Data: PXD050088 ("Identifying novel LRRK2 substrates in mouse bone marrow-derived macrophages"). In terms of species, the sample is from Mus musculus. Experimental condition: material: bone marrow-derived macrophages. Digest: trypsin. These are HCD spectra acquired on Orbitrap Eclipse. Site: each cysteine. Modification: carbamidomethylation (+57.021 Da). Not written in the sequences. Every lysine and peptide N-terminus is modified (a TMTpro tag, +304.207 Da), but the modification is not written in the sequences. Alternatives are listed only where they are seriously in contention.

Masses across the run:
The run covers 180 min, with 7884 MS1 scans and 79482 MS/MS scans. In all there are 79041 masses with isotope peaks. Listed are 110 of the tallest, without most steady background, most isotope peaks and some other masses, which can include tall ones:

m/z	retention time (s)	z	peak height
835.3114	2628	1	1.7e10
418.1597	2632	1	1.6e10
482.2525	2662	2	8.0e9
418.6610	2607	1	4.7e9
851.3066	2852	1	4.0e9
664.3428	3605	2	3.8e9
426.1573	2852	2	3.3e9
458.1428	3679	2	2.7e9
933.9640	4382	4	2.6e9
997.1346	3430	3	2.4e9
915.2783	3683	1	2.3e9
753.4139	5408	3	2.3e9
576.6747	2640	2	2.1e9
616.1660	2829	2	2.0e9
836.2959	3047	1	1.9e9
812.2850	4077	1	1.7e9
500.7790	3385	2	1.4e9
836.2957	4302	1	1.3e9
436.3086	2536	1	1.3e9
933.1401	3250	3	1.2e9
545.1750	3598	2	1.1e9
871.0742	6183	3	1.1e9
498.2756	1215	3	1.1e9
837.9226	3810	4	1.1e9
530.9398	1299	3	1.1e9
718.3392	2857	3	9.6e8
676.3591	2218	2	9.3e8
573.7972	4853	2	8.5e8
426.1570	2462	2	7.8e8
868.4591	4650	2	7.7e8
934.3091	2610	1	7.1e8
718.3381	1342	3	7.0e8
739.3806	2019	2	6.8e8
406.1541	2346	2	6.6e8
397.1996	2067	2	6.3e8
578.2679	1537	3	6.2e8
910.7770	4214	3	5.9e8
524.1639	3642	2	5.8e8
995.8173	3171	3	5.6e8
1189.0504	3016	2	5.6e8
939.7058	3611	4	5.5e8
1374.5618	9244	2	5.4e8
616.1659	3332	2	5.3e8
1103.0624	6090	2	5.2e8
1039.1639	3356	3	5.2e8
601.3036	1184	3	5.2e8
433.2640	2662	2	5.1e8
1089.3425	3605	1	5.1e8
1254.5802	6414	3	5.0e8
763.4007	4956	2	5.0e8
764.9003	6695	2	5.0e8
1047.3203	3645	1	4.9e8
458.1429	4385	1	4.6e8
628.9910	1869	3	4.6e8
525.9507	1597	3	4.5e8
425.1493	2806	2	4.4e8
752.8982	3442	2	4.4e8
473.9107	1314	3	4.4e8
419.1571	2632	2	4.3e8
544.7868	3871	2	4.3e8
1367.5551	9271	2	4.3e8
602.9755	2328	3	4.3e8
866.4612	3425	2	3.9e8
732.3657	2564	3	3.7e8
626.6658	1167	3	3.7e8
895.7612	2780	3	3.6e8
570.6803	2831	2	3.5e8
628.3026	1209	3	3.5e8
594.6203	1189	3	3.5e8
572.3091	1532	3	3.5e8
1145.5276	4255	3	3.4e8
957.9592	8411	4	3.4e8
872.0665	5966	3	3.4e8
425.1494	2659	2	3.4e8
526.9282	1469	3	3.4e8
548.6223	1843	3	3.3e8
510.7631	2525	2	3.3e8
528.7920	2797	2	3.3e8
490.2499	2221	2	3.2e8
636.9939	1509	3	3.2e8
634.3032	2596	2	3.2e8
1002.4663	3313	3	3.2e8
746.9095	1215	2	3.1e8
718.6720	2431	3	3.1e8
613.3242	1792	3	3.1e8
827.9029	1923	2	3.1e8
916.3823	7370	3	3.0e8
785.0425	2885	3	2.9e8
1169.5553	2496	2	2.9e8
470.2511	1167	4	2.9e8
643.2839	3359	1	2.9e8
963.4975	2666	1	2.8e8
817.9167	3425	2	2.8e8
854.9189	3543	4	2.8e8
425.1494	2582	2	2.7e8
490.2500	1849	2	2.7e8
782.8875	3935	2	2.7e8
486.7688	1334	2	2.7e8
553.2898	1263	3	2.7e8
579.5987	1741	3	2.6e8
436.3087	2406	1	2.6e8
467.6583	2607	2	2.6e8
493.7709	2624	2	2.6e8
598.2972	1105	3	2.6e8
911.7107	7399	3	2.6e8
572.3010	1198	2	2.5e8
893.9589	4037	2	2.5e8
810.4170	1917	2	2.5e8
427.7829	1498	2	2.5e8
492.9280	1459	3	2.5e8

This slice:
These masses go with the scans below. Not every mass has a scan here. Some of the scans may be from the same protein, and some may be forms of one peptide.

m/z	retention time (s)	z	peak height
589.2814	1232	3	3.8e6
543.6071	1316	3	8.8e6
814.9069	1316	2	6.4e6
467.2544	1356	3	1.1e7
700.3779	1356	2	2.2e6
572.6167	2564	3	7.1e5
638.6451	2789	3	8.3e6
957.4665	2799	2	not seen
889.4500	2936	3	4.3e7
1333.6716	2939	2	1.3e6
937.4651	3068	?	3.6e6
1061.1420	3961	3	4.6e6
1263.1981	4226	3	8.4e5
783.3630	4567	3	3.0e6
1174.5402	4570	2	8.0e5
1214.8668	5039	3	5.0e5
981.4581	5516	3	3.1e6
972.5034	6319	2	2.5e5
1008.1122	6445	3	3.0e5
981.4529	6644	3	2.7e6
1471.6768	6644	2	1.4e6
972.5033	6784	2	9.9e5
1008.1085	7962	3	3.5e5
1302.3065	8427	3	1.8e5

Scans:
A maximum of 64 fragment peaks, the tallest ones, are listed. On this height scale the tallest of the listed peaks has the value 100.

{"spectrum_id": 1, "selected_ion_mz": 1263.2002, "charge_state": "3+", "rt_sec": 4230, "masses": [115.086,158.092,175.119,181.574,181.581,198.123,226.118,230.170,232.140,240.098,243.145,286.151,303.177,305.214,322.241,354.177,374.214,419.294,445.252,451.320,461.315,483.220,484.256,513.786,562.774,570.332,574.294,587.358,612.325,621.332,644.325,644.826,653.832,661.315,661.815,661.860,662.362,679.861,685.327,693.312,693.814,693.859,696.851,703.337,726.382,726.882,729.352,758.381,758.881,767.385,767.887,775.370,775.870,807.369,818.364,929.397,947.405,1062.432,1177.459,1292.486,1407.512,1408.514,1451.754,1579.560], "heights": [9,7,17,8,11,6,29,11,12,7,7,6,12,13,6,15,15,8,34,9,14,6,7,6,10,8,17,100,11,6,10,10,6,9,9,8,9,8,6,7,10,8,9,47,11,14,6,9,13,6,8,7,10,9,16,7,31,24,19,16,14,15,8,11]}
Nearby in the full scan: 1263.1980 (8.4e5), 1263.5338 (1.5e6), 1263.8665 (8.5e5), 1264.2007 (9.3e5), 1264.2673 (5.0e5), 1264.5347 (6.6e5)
Ion assignments:
  175.119 y1
  232.140 y2
  303.177 y3
  374.214 y4
  445.252 y5
  574.294 y6
  703.337 y7
  818.364 y8
  947.405 y9
  1062.432 y10
  1177.459 y11
  1292.486 y12
  1407.512 y13
  1579.560 y15
  461.315 b1
  562.774 b8++
  693.312 b10++
  807.369 b12++
  158.092 y1-NH3
  286.151 y3-NH3
  929.397 y9-H2O
  587.358 b3-H3PO4
  513.786 b8-H3PO4++
  644.325 b10-H3PO4++
  693.859 b11-H3PO4++
  758.381 b12-H3PO4++
  198.123 internal-PQ-CO
  226.118 internal-PQ
  354.177 internal-PQQ
  483.220 internal-PQQE
  305.214 intact tag
  644.826 b10-H3PO4++ M+1
  693.814 b10++ M+1
  758.881 b12-H3PO4++ M+1
  1408.514 y13 M+1
Proposed peptide: RGS(ph)PGGVEM(ox)NVELPQQEGDDDDDEDEEAAAGR
P(correct): 99%

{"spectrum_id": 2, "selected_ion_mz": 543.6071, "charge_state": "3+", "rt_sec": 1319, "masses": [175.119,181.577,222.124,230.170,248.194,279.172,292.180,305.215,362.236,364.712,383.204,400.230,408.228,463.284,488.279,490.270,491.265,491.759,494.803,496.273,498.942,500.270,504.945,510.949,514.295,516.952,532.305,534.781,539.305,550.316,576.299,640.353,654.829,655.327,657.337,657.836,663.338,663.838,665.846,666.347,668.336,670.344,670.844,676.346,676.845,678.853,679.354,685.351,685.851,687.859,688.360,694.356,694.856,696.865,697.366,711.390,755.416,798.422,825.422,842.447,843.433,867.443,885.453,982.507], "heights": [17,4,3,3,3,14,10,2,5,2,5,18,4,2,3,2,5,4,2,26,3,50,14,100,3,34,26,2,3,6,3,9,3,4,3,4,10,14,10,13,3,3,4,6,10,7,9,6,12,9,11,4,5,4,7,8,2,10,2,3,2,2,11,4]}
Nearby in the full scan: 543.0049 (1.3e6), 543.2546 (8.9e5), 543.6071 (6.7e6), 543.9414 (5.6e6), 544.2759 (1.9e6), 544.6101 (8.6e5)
Ion assignments:
  175.119 y1
  400.230 y3
  364.712 y6++
  408.228 y7++
  500.270 y9++
  362.236 b1
  463.284 b2
  383.204 y3-NH3
  539.305 y4-NH3
  640.353 y5-NH3
  711.390 y6-NH3
  798.422 y7-NH3
  885.453 y8-NH3
  982.507 y9-NH3
  491.265 y9-H2O++
  491.759 y9-NH3++
  534.781 y10-H3PO4++
  532.305 b3-H3PO4
  510.949 precursor-H3PO4+++
  305.215 intact tag
Proposed peptide: GTS(ph)PSSATRPQR
P(correct): 99%

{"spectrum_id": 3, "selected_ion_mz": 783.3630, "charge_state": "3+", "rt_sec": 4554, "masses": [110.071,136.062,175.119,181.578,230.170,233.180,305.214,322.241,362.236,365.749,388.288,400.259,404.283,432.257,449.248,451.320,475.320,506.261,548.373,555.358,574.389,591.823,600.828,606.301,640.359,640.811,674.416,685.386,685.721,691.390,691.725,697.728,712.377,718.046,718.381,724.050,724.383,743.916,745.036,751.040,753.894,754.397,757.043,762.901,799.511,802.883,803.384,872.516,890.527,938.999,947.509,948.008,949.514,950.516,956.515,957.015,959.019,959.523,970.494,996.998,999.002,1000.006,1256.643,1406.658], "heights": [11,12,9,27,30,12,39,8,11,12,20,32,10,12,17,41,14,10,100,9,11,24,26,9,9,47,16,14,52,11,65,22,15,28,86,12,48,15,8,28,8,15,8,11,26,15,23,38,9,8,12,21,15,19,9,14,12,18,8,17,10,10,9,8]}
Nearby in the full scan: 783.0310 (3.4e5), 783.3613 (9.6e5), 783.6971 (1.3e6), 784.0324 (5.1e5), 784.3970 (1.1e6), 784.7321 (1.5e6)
Ion assignments:
  451.320 y1
  548.373 y2
  970.494 y6
  362.236 b1
  475.320 b2
  574.389 b3
  365.749 b4++
  449.248 b5++
  606.301 b8++
  674.416 y4-H3PO4
  872.516 y6-H3PO4
  799.511 b5-H3PO4
  400.259 b5-H3PO4++
  640.811 b9-H3PO4++
  305.214 intact tag
Proposed peptide: GIVRS(ph)PCGS(ph)PTGS(ph)PK
P(correct): 95%

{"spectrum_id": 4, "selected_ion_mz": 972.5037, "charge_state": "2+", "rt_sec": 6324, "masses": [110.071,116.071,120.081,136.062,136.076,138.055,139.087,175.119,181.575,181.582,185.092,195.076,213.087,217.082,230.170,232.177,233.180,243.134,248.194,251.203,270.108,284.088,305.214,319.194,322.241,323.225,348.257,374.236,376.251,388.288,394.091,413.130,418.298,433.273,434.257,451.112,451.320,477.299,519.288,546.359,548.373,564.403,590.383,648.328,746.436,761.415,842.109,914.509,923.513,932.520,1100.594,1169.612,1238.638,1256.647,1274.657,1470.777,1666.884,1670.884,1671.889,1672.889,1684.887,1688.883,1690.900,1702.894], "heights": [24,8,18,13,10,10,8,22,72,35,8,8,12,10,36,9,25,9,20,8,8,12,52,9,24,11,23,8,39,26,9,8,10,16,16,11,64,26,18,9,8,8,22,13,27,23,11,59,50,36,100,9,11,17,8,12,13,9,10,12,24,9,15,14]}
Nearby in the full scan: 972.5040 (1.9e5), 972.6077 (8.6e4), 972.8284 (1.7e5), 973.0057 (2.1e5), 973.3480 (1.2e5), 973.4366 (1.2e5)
Ion assignments:
  175.119 y1
  519.288 y5
  648.328 y6
  761.415 y7
  1100.594 y10
  376.251 b1
  477.299 b2
  590.383 b3
  1169.612 y11-H3PO4
  1256.647 y12-H3PO4
  1470.777 y14-H3PO4
  746.436 b5-H3PO4
  348.257 a1
  923.513 precursor-H3PO4++
  305.214 intact tag
Proposed peptide: ATISS(ph)PLELEGTVSR
P(correct): 90%
Close rivals: ATIS(ph)SPLELEGTVSR (prob. 10%)
Same sequence; the site is what is uncertain.

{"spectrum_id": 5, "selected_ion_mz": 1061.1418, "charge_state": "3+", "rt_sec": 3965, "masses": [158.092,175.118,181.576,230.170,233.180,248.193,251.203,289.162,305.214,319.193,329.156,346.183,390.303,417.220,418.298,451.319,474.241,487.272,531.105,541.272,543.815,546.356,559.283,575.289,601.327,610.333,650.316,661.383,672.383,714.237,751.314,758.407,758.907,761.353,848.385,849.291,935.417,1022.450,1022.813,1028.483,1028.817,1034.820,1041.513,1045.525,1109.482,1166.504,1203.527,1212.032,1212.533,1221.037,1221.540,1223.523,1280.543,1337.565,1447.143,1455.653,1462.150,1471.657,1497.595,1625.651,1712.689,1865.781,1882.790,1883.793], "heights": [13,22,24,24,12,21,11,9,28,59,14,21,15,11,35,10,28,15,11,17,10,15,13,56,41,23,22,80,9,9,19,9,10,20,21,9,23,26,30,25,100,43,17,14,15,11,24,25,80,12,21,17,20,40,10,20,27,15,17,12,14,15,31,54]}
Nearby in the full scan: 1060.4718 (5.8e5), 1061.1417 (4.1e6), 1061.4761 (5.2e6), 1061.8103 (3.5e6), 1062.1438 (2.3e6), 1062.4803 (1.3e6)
Ion assignments:
  175.118 y1
  289.162 y3
  346.183 y4
  417.220 y5
  474.241 y6
  575.289 y7
  761.353 y9
  848.385 y10
  935.417 y11
  1022.450 y12
  1109.482 y13
  1166.504 y14
  1223.523 y15
  1280.543 y16
  1337.565 y17
  1497.595 y18
  1625.651 y20
  1712.689 y21
  1882.790 y23
  418.298 b1
  546.356 b2
  661.383 b3
  650.316 b8++
  1447.143 b28++
  158.092 y1-NH3
  329.156 y4-NH3
  1865.781 y23-NH3
  1212.032 y28-H3PO4++
  487.272 b6-H3PO4++
  543.815 b7-H3PO4++
  601.327 b8-H3PO4++
  758.407 b12-H3PO4++
  390.303 a1
  1028.483 precursor-H3PO4+++
  305.214 intact tag
  758.907 b12-H3PO4++ M+1
  1883.793 y23 M+1
Proposed peptide: LQDSRS(ph)LDGLSGACGGGGSSSSGETGAGGGR
P(correct): 75%
Close rivals: LQDS(ph)RSLDGLSGACGGGGSSSSGETGAGGGR (prob. 25%)
Same sequence; the site is what is uncertain.

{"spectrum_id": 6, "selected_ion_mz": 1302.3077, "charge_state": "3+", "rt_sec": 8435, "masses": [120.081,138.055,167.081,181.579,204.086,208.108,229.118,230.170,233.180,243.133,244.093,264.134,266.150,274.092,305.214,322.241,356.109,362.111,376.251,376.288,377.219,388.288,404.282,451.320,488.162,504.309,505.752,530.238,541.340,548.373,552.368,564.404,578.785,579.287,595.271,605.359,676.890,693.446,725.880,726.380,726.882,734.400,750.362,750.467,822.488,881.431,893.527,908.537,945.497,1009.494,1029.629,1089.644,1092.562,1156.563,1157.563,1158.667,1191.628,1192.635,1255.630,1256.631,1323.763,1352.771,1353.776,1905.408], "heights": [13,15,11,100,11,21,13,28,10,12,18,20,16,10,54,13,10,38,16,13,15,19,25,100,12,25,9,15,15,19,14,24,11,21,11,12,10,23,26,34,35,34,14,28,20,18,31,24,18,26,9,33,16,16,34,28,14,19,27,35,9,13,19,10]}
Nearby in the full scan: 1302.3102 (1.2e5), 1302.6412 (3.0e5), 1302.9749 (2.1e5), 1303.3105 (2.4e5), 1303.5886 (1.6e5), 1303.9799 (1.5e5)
Ion assignments:
  451.320 y1
  564.404 y2
  693.446 y3
  822.488 y4
  893.527 y5
  1089.644 y7
  725.880 y10++
  376.251 b1
  504.309 b2
  605.359 b3
  734.400 b4
  881.431 b5
  1009.494 b6
  1156.563 b7
  1255.630 b8
  1158.667 y8-H3PO4
  1352.771 y10-H3PO4
  676.890 y10-H3PO4++
  945.497 b6-CH4SO
  1092.562 b7-CH4SO
  1191.628 b8-CH4SO
  266.150 internal-APP
  362.111 internal-PPS(ph)
  488.162 internal-NEED
  120.081 imm(F)
  305.214 intact tag
  726.380 y10++ M+1
  726.882 y10++ M+2
  1192.635 b8-CH4SO M+1
  1256.631 b8 M+1
  1353.776 y10-H3PO4 M+1
Proposed peptide: AQTEM(ox)QFVNEEDLESLGAAAPPS(ph)PVAEELK
P(correct): 99%

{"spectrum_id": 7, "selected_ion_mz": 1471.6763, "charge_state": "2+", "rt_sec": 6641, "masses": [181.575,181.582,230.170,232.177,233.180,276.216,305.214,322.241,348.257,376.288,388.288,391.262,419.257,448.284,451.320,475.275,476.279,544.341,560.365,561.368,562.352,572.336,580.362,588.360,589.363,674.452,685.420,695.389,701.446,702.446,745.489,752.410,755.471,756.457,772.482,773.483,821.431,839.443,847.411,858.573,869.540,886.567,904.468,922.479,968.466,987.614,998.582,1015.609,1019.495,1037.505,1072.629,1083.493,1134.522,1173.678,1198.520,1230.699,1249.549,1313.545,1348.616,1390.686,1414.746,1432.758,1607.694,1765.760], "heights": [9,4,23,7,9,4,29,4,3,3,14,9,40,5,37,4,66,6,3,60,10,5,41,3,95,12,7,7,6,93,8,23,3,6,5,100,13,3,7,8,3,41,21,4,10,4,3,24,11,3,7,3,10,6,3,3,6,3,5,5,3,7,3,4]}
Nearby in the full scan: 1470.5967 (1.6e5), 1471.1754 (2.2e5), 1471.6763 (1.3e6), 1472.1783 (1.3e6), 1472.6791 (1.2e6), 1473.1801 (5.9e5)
Ion assignments:
  451.320 y1
  580.362 y2
  695.389 y3
  752.410 y4
  419.257 b1
  476.279 b2
  589.363 b3
  702.446 b4
  773.483 b5
  886.567 b6
  1015.609 b7
  1072.629 b8
  1173.678 b9
  1230.699 b10
  1432.758 b12
  562.352 y2-H2O
  821.431 y5-H3PO4
  968.466 y6-H3PO4
  1083.493 y7-H3PO4
  1198.520 y8-H3PO4
  1313.545 y9-H3PO4
  572.336 b3-NH3
  685.420 b4-NH3
  755.471 b5-H2O
  756.457 b5-NH3
  869.540 b6-NH3
  998.582 b7-NH3
  1414.746 b12-H2O
  391.262 a1
  448.284 a2
  561.368 a3
  674.452 a4
  745.489 a5
  858.573 a6
  987.614 a7
  305.214 intact tag
Proposed peptide: NGILAIEGTGSDVDDDM(ox)S(ph)GDEK
P(correct): 99%

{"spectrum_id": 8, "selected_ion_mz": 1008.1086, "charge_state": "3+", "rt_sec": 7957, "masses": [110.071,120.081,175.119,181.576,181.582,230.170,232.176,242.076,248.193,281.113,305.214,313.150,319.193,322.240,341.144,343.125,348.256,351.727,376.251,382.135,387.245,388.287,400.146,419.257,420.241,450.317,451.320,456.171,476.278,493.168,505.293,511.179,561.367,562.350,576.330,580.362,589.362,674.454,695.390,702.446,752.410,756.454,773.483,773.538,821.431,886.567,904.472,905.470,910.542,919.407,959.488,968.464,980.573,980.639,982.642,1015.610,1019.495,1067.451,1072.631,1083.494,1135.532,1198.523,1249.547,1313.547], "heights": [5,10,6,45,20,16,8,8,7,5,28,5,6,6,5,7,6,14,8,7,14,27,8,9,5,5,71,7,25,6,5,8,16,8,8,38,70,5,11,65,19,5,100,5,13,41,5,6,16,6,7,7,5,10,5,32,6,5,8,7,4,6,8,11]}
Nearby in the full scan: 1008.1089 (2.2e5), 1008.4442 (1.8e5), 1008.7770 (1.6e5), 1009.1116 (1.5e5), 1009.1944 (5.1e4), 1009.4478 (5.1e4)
Against scan 7, the neutral mass is about 79.97 Da heavier. Recurring here: scan 7's b5, b6, b7, b8, y1, y2, y3 and y4.
Ion assignments:
  451.320 y1
  580.362 y2
  695.390 y3
  752.410 y4
  919.407 y5
  419.257 b1
  476.278 b2
  589.362 b3
  702.446 b4
  773.483 b5
  886.567 b6
  1015.610 b7
  1072.631 b8
  562.350 y2-H2O
  821.431 y5-H3PO4
  968.464 y6-H3PO4
  1083.494 y7-H3PO4
  1198.523 y8-H3PO4
  1313.547 y9-H3PO4
  756.454 b5-NH3
  561.367 a3
  674.454 a4
  305.214 intact tag
Proposed peptide: NGILAIEGTGS(ph)DVDDDM(ox)S(ph)GDEK
P(correct): 55%
Close rivals: NGILAIEGT(ph)GSDVDDDM(ox)S(ph)GDEK (prob. 40%)
Same sequence; the site is what is uncertain.

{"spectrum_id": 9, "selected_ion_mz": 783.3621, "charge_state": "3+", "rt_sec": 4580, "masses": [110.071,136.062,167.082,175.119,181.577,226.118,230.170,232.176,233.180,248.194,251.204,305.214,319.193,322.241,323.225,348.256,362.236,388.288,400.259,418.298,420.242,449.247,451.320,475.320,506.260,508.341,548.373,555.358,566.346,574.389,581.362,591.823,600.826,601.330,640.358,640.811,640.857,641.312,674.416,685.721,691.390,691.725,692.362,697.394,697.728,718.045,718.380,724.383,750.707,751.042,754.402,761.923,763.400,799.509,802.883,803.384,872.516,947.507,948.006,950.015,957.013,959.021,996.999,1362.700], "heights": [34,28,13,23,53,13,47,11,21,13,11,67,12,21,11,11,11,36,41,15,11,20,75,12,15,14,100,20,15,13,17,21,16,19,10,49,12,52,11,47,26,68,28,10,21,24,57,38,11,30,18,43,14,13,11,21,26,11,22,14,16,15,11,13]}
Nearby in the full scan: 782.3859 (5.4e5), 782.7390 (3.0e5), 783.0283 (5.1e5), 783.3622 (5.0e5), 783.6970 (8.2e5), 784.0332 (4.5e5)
Same precursor as scan 3 and at about the same time. Shared peaks include scan 3's b1, b2, b3, b5++, y1 and y2.
Ion assignments:
  451.320 y1
  548.373 y2
  362.236 b1
  475.320 b2
  574.389 b3
  449.247 b5++
  674.416 y4-H3PO4
  872.516 y6-H3PO4
  799.509 b5-H3PO4
  400.259 b5-H3PO4++
  640.811 b9-H3PO4++
  750.707 precursor-H3PO4+++
  305.214 intact tag
  641.312 b9-H3PO4++ M+1
  751.042 precursor-H3PO4+++ M+1
Proposed peptide: GIVRS(ph)PCGS(ph)PTGS(ph)PK
P(correct): 95%

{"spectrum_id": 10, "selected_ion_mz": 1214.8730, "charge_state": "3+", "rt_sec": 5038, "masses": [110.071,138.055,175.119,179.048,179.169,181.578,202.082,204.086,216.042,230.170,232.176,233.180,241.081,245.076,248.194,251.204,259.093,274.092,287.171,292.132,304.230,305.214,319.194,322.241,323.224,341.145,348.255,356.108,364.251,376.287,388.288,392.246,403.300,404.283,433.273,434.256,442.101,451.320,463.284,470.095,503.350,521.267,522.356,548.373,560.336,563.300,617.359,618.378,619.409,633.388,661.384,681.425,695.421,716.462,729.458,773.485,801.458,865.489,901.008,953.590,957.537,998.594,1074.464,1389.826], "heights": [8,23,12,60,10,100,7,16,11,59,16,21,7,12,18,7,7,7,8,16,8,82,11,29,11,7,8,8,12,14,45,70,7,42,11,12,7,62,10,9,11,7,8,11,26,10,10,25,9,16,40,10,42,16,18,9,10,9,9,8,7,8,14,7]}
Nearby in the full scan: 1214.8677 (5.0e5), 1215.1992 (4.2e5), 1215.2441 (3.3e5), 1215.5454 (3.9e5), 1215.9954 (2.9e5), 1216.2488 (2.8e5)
Ion assignments:
  179.048 y1
  292.132 y2
  392.246 b1
  560.336 b3
  661.384 b4
  957.537 b7
  1389.826 b8
  695.421 b8++
  801.458 b10++
  865.489 b12++
  901.008 b13++
  364.251 a1
  633.388 a4
  202.082 internal-SGG
  341.145 internal-PDGA
  729.458 internal-PQAK
  216.042 imm(Y(ph))
  305.214 intact tag
Proposed peptide: SPATPQAKPDGAAGM(ox)AAEEEEDEY(ph)SGGLC
P(correct): 65%
Close rivals: SPATPQAKPDGAAGM(ox)AAEEEEDEYS(ph)GGLC (prob. 25%)
Same sequence; the site is what is uncertain.

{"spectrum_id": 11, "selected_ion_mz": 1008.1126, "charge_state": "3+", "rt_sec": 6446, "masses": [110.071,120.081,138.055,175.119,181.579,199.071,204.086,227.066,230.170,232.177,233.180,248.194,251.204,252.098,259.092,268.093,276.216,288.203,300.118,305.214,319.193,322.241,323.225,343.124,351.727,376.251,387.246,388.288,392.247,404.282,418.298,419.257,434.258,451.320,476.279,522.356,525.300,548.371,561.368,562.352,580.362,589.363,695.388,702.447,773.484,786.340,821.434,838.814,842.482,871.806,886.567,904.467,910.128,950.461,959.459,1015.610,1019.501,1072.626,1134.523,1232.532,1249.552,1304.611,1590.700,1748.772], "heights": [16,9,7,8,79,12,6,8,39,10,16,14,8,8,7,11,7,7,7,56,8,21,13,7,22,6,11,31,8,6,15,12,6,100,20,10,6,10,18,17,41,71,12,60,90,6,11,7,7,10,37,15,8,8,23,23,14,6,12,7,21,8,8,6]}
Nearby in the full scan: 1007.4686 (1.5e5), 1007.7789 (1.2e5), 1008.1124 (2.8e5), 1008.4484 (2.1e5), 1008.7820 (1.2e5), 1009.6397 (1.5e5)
Ion assignments:
  451.320 y1
  580.362 y2
  695.388 y3
  419.257 b1
  476.279 b2
  589.363 b3
  702.447 b4
  773.484 b5
  886.567 b6
  1015.610 b7
  1072.626 b8
  562.352 y2-H2O
  821.434 y5-H3PO4
  561.368 a3
  305.214 intact tag
Proposed peptide: NGILAIEGTGS(ph)DVDDDM(ox)S(ph)GDEK
P(correct): 45%
Close rivals: NGILAIEGT(ph)GSDVDDDM(ox)S(ph)GDEK (prob. 45%); NGILAIEGT(ph)GS(ph)DVDDDM(ox)SGDEK (prob. 10%)
Same sequence; the site is what is uncertain.

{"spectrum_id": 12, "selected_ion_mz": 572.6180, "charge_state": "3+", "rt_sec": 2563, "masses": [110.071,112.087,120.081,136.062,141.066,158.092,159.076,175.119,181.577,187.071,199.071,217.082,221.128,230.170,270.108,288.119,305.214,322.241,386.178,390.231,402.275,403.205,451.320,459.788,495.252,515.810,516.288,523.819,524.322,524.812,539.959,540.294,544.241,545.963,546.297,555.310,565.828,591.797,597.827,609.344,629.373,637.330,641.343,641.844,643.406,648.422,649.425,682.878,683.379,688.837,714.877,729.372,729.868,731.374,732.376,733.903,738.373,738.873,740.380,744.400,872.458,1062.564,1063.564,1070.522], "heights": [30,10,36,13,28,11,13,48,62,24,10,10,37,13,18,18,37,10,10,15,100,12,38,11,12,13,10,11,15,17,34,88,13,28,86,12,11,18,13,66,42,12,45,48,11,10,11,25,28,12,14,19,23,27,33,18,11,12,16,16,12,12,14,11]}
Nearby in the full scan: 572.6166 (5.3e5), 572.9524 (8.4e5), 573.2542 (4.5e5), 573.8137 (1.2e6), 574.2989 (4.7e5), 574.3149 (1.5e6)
Ion assignments:
  175.119 y1
  403.205 y3
  516.288 y4
  629.373 y5
  744.400 y6
  872.458 y7
  544.241 b6++
  158.092 y1-NH3
  386.178 y3-NH3
  1070.522 y9-H3PO4
  495.252 b6-H3PO4++
  539.959 precursor-H3PO4+++
  112.087 imm(R-NH3)
  305.214 intact tag
Proposed peptide: SRS(ph)EQDLLNNR
P(correct): 55%
Close rivals: S(ph)RSEQDLLNNR (prob. 35%)
Same sequence; the site is what is uncertain.

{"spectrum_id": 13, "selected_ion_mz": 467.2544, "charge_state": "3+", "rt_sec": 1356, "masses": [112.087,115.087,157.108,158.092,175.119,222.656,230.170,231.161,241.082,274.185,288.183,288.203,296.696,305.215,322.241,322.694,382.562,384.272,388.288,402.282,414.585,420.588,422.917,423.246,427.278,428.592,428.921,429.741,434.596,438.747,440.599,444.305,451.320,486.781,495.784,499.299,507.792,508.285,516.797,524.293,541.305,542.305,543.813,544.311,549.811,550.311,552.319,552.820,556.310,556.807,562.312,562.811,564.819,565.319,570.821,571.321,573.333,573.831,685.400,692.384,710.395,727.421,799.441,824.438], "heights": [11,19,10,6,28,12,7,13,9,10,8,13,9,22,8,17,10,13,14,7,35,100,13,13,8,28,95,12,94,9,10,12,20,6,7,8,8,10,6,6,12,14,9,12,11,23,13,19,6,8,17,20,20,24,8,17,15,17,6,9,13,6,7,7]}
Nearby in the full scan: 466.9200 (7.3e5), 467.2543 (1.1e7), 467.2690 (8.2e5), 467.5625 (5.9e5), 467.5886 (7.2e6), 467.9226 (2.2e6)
Ion assignments:
  175.119 y1
  288.203 y2
  444.305 y3
  222.656 y3++
  231.161 b1++
  288.183 b2++
  157.108 y1-H2O
  158.092 y1-NH3
  427.278 y3-NH3
  542.305 y4-NH3
  727.421 y6-H3PO4
  322.694 b3-H3PO4++
  429.741 b5-H3PO4++
  507.792 b6-H3PO4++
  434.596 precursor-H3PO4+++
  112.087 imm(R-NH3)
  305.215 intact tag
Proposed peptide: RNS(ph)VDRIR
P(correct): 99%

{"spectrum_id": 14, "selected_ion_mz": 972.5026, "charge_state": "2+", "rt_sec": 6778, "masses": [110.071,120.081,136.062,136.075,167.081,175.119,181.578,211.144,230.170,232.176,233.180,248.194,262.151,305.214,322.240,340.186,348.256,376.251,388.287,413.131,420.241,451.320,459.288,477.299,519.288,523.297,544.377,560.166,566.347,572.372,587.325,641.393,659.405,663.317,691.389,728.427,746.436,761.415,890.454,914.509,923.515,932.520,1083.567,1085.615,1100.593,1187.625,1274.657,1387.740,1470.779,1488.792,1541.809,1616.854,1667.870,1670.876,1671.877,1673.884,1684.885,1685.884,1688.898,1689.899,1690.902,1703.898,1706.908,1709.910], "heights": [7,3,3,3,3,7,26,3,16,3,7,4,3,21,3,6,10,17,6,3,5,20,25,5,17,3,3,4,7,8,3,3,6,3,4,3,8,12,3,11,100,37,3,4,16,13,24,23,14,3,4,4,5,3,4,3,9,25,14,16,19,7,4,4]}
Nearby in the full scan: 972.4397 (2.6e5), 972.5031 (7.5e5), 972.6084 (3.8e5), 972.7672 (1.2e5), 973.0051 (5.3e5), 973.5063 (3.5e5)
Same precursor as scan 4, but 8 min later. A modification may sit on another residue here, which would move the fragments between the two sites. The peaks in common include scan 4's b1, y1, y5, y7 and y10.
Ion assignments:
  175.119 y1
  262.151 y2
  519.288 y5
  761.415 y7
  890.454 y8
  1100.593 y10
  1187.625 y11
  1274.657 y12
  1387.740 y13
  376.251 b1
  1083.567 y10-NH3
  1470.779 y14-H3PO4
  459.288 b2-H3PO4
  572.372 b3-H3PO4
  659.405 b4-H3PO4
  746.436 b5-H3PO4
  1085.615 b8-H3PO4
  348.256 a1
  923.515 precursor-H3PO4++
  211.144 internal-PL
  340.186 internal-PLE
  305.214 intact tag
Proposed peptide: AT(ph)ISSPLELEGTVSR
P(correct): 95%

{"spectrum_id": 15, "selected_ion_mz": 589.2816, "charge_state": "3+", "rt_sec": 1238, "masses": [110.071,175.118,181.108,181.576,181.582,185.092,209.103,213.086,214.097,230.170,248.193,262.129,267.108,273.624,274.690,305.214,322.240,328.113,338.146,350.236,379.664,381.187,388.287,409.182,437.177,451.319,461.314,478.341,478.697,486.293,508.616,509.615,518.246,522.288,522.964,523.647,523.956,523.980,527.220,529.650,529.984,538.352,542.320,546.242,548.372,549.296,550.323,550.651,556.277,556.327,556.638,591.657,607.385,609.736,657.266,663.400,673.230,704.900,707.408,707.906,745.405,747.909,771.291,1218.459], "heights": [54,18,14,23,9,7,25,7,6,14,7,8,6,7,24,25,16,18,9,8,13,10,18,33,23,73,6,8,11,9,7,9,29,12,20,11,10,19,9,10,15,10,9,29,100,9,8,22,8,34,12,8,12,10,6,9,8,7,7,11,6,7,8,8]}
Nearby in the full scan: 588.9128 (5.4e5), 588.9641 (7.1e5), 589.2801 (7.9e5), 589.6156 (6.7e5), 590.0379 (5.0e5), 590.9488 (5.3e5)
Ion assignments:
  451.319 y1
  548.372 y2
  274.690 y2++
  1218.459 b7
  305.214 intact tag
Proposed peptide: EEAS(ph)QECPK
P(correct): 85%

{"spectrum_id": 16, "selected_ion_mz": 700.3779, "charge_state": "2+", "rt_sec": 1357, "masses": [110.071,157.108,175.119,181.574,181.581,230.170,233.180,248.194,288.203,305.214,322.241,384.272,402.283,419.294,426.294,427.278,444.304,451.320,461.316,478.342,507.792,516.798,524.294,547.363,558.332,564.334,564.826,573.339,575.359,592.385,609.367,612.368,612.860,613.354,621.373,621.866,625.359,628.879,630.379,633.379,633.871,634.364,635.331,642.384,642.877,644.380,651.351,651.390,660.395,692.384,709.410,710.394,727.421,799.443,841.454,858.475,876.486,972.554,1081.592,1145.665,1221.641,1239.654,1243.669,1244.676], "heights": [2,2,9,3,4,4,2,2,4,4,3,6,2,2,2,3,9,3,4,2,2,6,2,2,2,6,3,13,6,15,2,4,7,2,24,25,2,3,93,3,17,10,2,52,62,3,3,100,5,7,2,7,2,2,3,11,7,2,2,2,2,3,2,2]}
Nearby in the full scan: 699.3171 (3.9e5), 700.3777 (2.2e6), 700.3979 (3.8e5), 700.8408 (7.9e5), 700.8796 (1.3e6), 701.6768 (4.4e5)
The same neutral mass as scan 13, in a different charge state and at about the same time. Recurring here: that scan's y1, y2 and y3.
Ion assignments:
  175.119 y1
  288.203 y2
  444.304 y3
  461.316 b1
  575.359 b2
  157.108 y1-H2O
  426.294 y3-H2O
  427.278 y3-NH3
  727.421 y6-H3PO4
  558.332 b2-NH3
  644.380 b3-H3PO4
  858.475 b5-H3PO4
  507.792 b6-H3PO4++
  564.334 b7-H3PO4++
  547.363 a2
  651.390 precursor-H3PO4++
  305.214 intact tag
Proposed peptide: RNS(ph)VDRIR
P(correct): 99%

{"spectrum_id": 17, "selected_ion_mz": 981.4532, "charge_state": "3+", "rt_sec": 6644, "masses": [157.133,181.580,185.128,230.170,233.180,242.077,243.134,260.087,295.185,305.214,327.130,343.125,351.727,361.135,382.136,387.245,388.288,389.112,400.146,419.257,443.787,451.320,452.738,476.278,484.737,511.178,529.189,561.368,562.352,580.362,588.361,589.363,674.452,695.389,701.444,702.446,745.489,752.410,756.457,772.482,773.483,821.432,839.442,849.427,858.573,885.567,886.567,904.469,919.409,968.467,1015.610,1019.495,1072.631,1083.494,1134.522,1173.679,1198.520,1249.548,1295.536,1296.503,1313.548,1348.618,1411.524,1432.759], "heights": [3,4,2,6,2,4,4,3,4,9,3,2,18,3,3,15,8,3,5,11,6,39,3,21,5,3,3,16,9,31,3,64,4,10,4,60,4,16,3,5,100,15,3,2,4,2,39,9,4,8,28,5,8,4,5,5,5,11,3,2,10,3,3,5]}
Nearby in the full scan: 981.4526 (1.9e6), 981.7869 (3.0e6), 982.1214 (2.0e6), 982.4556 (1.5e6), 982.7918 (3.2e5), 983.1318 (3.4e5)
Same neutral mass as scan 7, in a different charge state and at about the same time. The peaks in common include scan 7's b7, b8, b9, b12, y1, y2, y3 and y4.
Ion assignments:
  451.320 y1
  580.362 y2
  695.389 y3
  752.410 y4
  919.409 y5
  1296.503 y8
  1411.524 y9
  419.257 b1
  476.278 b2
  589.363 b3
  702.446 b4
  773.483 b5
  886.567 b6
  1015.610 b7
  1072.631 b8
  1173.679 b9
  1432.759 b12
  562.352 y2-H2O
  821.432 y5-H3PO4
  968.467 y6-H3PO4
  484.737 y6-H3PO4++
  1083.494 y7-H3PO4
  1198.520 y8-H3PO4
  1313.548 y9-H3PO4
  756.457 b5-NH3
  561.368 a3
  674.452 a4
  745.489 a5
  858.573 a6
  157.133 internal-LA-CO
  185.128 internal-LA
  242.077 internal-GSD-H2O
  243.134 internal-IE
  260.087 internal-GSD
  361.135 internal-TGSD
  305.214 intact tag
Proposed peptide: NGILAIEGTGSDVDDDM(ox)S(ph)GDEK
P(correct): 99%

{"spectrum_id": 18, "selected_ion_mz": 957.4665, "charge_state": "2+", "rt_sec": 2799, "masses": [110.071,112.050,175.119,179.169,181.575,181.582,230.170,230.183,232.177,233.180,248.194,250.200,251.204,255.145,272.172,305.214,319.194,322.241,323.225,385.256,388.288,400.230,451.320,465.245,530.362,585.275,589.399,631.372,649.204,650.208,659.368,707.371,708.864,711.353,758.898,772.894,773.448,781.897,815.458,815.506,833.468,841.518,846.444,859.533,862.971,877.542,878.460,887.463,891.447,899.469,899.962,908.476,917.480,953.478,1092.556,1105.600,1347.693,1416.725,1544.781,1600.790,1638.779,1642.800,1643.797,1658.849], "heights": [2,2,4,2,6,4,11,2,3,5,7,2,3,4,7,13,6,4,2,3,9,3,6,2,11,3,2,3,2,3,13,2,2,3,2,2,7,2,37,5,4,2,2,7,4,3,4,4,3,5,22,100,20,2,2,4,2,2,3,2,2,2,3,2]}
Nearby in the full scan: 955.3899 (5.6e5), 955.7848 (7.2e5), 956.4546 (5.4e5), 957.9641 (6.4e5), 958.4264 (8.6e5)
Ion assignments:
  175.119 y1
  272.172 y2
  400.230 y3
  465.245 b1
  707.371 b3
  1105.600 b6
  1347.693 b8
  255.145 y2-NH3
  711.353 y6-H3PO4
  953.478 y8-H3PO4
  846.444 b4-NH3
  1416.725 b9-H3PO4
  708.864 b9-H3PO4++
  1544.781 b10-H3PO4
  772.894 b10-H3PO4++
  908.476 precursor-H3PO4++
  305.214 intact tag
Proposed peptide: CIERLEQNS(ph)QPR
P(correct): 99%

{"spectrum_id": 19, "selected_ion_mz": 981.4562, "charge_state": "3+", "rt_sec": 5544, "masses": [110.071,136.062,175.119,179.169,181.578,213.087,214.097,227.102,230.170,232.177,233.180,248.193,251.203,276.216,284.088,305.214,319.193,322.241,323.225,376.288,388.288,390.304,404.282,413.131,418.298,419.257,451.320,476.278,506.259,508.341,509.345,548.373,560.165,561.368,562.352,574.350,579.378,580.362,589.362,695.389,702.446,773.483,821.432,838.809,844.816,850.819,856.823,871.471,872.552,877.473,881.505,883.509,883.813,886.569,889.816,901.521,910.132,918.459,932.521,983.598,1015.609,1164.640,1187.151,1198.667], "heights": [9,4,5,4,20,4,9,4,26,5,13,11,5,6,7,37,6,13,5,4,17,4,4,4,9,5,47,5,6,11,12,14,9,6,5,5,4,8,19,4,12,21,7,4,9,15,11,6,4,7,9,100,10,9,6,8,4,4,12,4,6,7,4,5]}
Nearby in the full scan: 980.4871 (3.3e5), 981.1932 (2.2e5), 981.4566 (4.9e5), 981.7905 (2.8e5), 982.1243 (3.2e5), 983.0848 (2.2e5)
Same neutral mass as scan 7, in a different charge state, but 18 min earlier. Recurring here: that scan's b3, b4, b5, b6, b7, y1, y2 and y3.
Ion assignments:
  451.320 y1
  580.362 y2
  695.389 y3
  856.823 y12++
  419.257 b1
  476.278 b2
  589.362 b3
  702.446 b4
  773.483 b5
  886.569 b6
  1015.609 b7
  562.352 y2-H2O
  821.432 y5-H3PO4
  561.368 a3
  305.214 intact tag
Proposed peptide: NGILAIEGTGSDVDDDM(ox)S(ph)GDEK
P(correct): 80%
Close rivals: NGILAIEGT(ph)GSDVDDDM(ox)SGDEK (prob. 10%); NGILAIEGTGS(ph)DVDDDM(ox)SGDEK (prob. 10%)
Same sequence; the site is what is uncertain.

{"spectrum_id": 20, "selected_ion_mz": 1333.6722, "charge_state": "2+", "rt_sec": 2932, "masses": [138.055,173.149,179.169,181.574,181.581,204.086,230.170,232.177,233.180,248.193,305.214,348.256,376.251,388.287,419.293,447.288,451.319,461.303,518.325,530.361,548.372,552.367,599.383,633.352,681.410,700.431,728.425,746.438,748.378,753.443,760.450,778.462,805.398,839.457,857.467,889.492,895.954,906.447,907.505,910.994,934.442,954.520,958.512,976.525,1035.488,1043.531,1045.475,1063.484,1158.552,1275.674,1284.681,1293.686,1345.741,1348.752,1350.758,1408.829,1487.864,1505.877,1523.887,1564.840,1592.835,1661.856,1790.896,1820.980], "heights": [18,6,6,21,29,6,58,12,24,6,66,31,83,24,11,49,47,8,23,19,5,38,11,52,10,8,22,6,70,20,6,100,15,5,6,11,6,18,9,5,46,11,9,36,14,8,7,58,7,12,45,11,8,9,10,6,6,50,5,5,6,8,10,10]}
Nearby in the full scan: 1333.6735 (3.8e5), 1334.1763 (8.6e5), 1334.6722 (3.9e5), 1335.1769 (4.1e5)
Ion assignments:
  451.319 y1
  552.367 y2
  681.410 y3
  778.462 y4
  907.505 y5
  376.251 b1
  447.288 b2
  518.325 b3
  633.352 b4
  748.378 b5
  805.398 b6
  934.442 b7
  1063.484 b8
  1592.835 b10
  760.450 y4-H2O
  889.492 y5-H2O
  976.525 y6-H3PO4
  1408.829 y7-H3PO4
  1505.877 y8-H3PO4
  753.443 y8-H3PO4++
  1820.980 y11-H3PO4
  910.994 y11-H3PO4++
  1045.475 b8-H2O
  1661.856 b11-H3PO4
  1790.896 b12-H3PO4
  895.954 b12-H3PO4++
  348.256 a1
  419.293 a2
  906.447 a7
  1035.488 a8
  1564.840 a10
  1284.681 precursor-H3PO4++
  530.361 internal-PK
  305.214 intact tag
Proposed peptide: AAADDGEEPKS(ph)EPETK
P(correct): 99%

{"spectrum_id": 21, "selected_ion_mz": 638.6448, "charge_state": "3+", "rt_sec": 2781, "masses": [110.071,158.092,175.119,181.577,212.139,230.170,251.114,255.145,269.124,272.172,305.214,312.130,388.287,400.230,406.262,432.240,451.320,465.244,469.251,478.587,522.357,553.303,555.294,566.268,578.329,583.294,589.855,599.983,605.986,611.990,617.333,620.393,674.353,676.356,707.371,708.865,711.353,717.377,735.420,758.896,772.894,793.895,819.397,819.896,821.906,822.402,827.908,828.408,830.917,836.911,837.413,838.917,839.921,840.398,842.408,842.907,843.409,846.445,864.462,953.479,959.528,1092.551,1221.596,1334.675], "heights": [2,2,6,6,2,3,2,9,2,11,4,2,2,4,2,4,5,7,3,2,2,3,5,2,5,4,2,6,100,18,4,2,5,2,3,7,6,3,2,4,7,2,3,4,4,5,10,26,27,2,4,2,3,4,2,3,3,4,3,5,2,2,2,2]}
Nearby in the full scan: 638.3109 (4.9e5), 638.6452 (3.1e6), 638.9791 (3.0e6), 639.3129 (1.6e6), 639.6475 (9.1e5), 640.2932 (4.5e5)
The same neutral mass as scan 18, in a different charge state and at about the same time. Recurring here: that scan's b1, b3, y1, y2 and y3.
Ion assignments:
  175.119 y1
  272.172 y2
  400.230 y3
  465.244 b1
  578.329 b2
  707.371 b3
  432.240 b4++
  553.303 b6++
  617.333 b7++
  674.353 b8++
  158.092 y1-NH3
  255.145 y2-NH3
  469.251 y4-H3PO4
  583.294 y5-H3PO4
  711.353 y6-H3PO4
  840.398 y7-H3PO4
  953.479 y8-H3PO4
  555.294 y9-H3PO4++
  676.356 y11-H3PO4++
  846.445 b4-NH3
  959.528 b5-NH3
  708.865 b9-H3PO4++
  772.894 b10-H3PO4++
  605.986 precursor-H3PO4+++
  305.214 intact tag
Proposed peptide: CIERLEQNS(ph)QPR
P(correct): 99%

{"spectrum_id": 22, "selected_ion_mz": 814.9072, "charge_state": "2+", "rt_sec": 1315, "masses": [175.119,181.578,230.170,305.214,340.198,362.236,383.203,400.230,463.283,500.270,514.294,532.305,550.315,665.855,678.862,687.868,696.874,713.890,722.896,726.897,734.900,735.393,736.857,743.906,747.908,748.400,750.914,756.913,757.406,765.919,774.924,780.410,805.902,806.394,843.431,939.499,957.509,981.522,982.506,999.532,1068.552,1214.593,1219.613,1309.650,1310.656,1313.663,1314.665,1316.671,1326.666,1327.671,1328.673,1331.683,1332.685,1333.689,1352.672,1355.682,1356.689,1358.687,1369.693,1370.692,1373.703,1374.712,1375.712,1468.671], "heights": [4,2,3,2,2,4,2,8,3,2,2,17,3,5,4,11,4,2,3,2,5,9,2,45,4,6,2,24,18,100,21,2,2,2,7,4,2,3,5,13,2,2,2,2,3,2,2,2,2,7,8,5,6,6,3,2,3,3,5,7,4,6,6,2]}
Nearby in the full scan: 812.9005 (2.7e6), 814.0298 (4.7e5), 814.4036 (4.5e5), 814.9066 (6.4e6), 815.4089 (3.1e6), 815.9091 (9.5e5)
The same neutral mass as scan 2, at another charge and at about the same time. Shared peaks include that scan's b1, b2, y1, y3 and y9++.
Ion assignments:
  175.119 y1
  400.230 y3
  999.532 y9
  500.270 y9++
  362.236 b1
  463.283 b2
  383.203 y3-NH3
  981.522 y9-H2O
  982.506 y9-NH3
  1068.552 y10-H3PO4
  532.305 b3-H3PO4
  678.862 b11-H3PO4++
  765.919 precursor-H3PO4++
  805.902 precursor-H2O++
  806.394 precursor-NH3++
  305.214 intact tag
Proposed peptide: GTS(ph)PSSATRPQR
P(correct): 90%

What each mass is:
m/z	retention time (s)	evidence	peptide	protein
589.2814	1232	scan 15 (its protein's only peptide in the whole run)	EEAS(ph)QECPK	Kmt5b (rests on one peptide)
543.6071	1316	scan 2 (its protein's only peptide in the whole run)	GTS(ph)PSSATRPQR	Nup93 (rests on one peptide)
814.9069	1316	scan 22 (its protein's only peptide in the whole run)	GTS(ph)PSSATRPQR	Nup93 (rests on one peptide)
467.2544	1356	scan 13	RNS(ph)VDRIR	Lpin1
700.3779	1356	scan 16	RNS(ph)VDRIR	Lpin1
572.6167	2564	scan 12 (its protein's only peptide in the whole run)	SRS(ph)EQDLLNNR (site uncertain)	Ankrd55 (rests on one peptide)
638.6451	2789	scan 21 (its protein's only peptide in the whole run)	CIERLEQNS(ph)QPR	Ccl9 (rests on one peptide)
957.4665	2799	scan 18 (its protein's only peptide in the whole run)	CIERLEQNS(ph)QPR	Ccl9 (rests on one peptide)
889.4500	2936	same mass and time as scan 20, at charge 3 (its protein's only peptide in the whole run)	AAADDGEEPKS(ph)EPETK	Apex1 (rests on one peptide)
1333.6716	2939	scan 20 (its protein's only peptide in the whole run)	AAADDGEEPKS(ph)EPETK	Apex1 (rests on one peptide)
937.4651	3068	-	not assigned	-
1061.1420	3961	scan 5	LQDSRS(ph)LDGLSGACGGGGSSSSGETGAGGGR (site uncertain)	Borcs6
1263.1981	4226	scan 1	RGS(ph)PGGVEM(ox)NVELPQQEGDDDDDEDEEAAAGR	Borcs6
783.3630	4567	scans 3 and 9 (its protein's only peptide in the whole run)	GIVRS(ph)PCGS(ph)PTGS(ph)PK	Cblb (rests on one peptide)
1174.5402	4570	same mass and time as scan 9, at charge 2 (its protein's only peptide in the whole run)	GIVRS(ph)PCGS(ph)PTGS(ph)PK	Cblb (rests on one peptide)
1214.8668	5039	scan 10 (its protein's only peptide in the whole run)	SPATPQAKPDGAAGM(ox)AAEEEEDEY(ph)SGGLC (site uncertain)	Napg (rests on one peptide)
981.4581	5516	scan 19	NGILAIEGTGSDVDDDM(ox)S(ph)GDEK (site uncertain)	Usp9x
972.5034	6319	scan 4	ATISS(ph)PLELEGTVSR (site uncertain)	Borcs6
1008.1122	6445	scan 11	NGILAIEGTGS(ph)DVDDDM(ox)S(ph)GDEK (site uncertain)	Usp9x
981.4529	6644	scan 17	NGILAIEGTGSDVDDDM(ox)S(ph)GDEK	Usp9x
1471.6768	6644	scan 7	NGILAIEGTGSDVDDDM(ox)S(ph)GDEK	Usp9x
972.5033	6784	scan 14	AT(ph)ISSPLELEGTVSR	Borcs6
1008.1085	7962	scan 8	NGILAIEGTGS(ph)DVDDDM(ox)S(ph)GDEK (site uncertain)	Usp9x
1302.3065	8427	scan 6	AQTEM(ox)QFVNEEDLESLGAAAPPS(ph)PVAEELK	Lpin1

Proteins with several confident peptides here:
- Scans 1, 4, 5 and 14: 3 peptides of BLOC-1-related complex subunit 6 (Borcs6, Q9D6W8). These scans cover residues 128-159, 168-198 and 200-214 of its 360 residues.
- Scans 6, 13 and 16: 2 peptides of Phosphatidate phosphatase LPIN1 (Lpin1, Q91ZP3). These scans cover residues 122-129 and 370-399 of its 924 residues.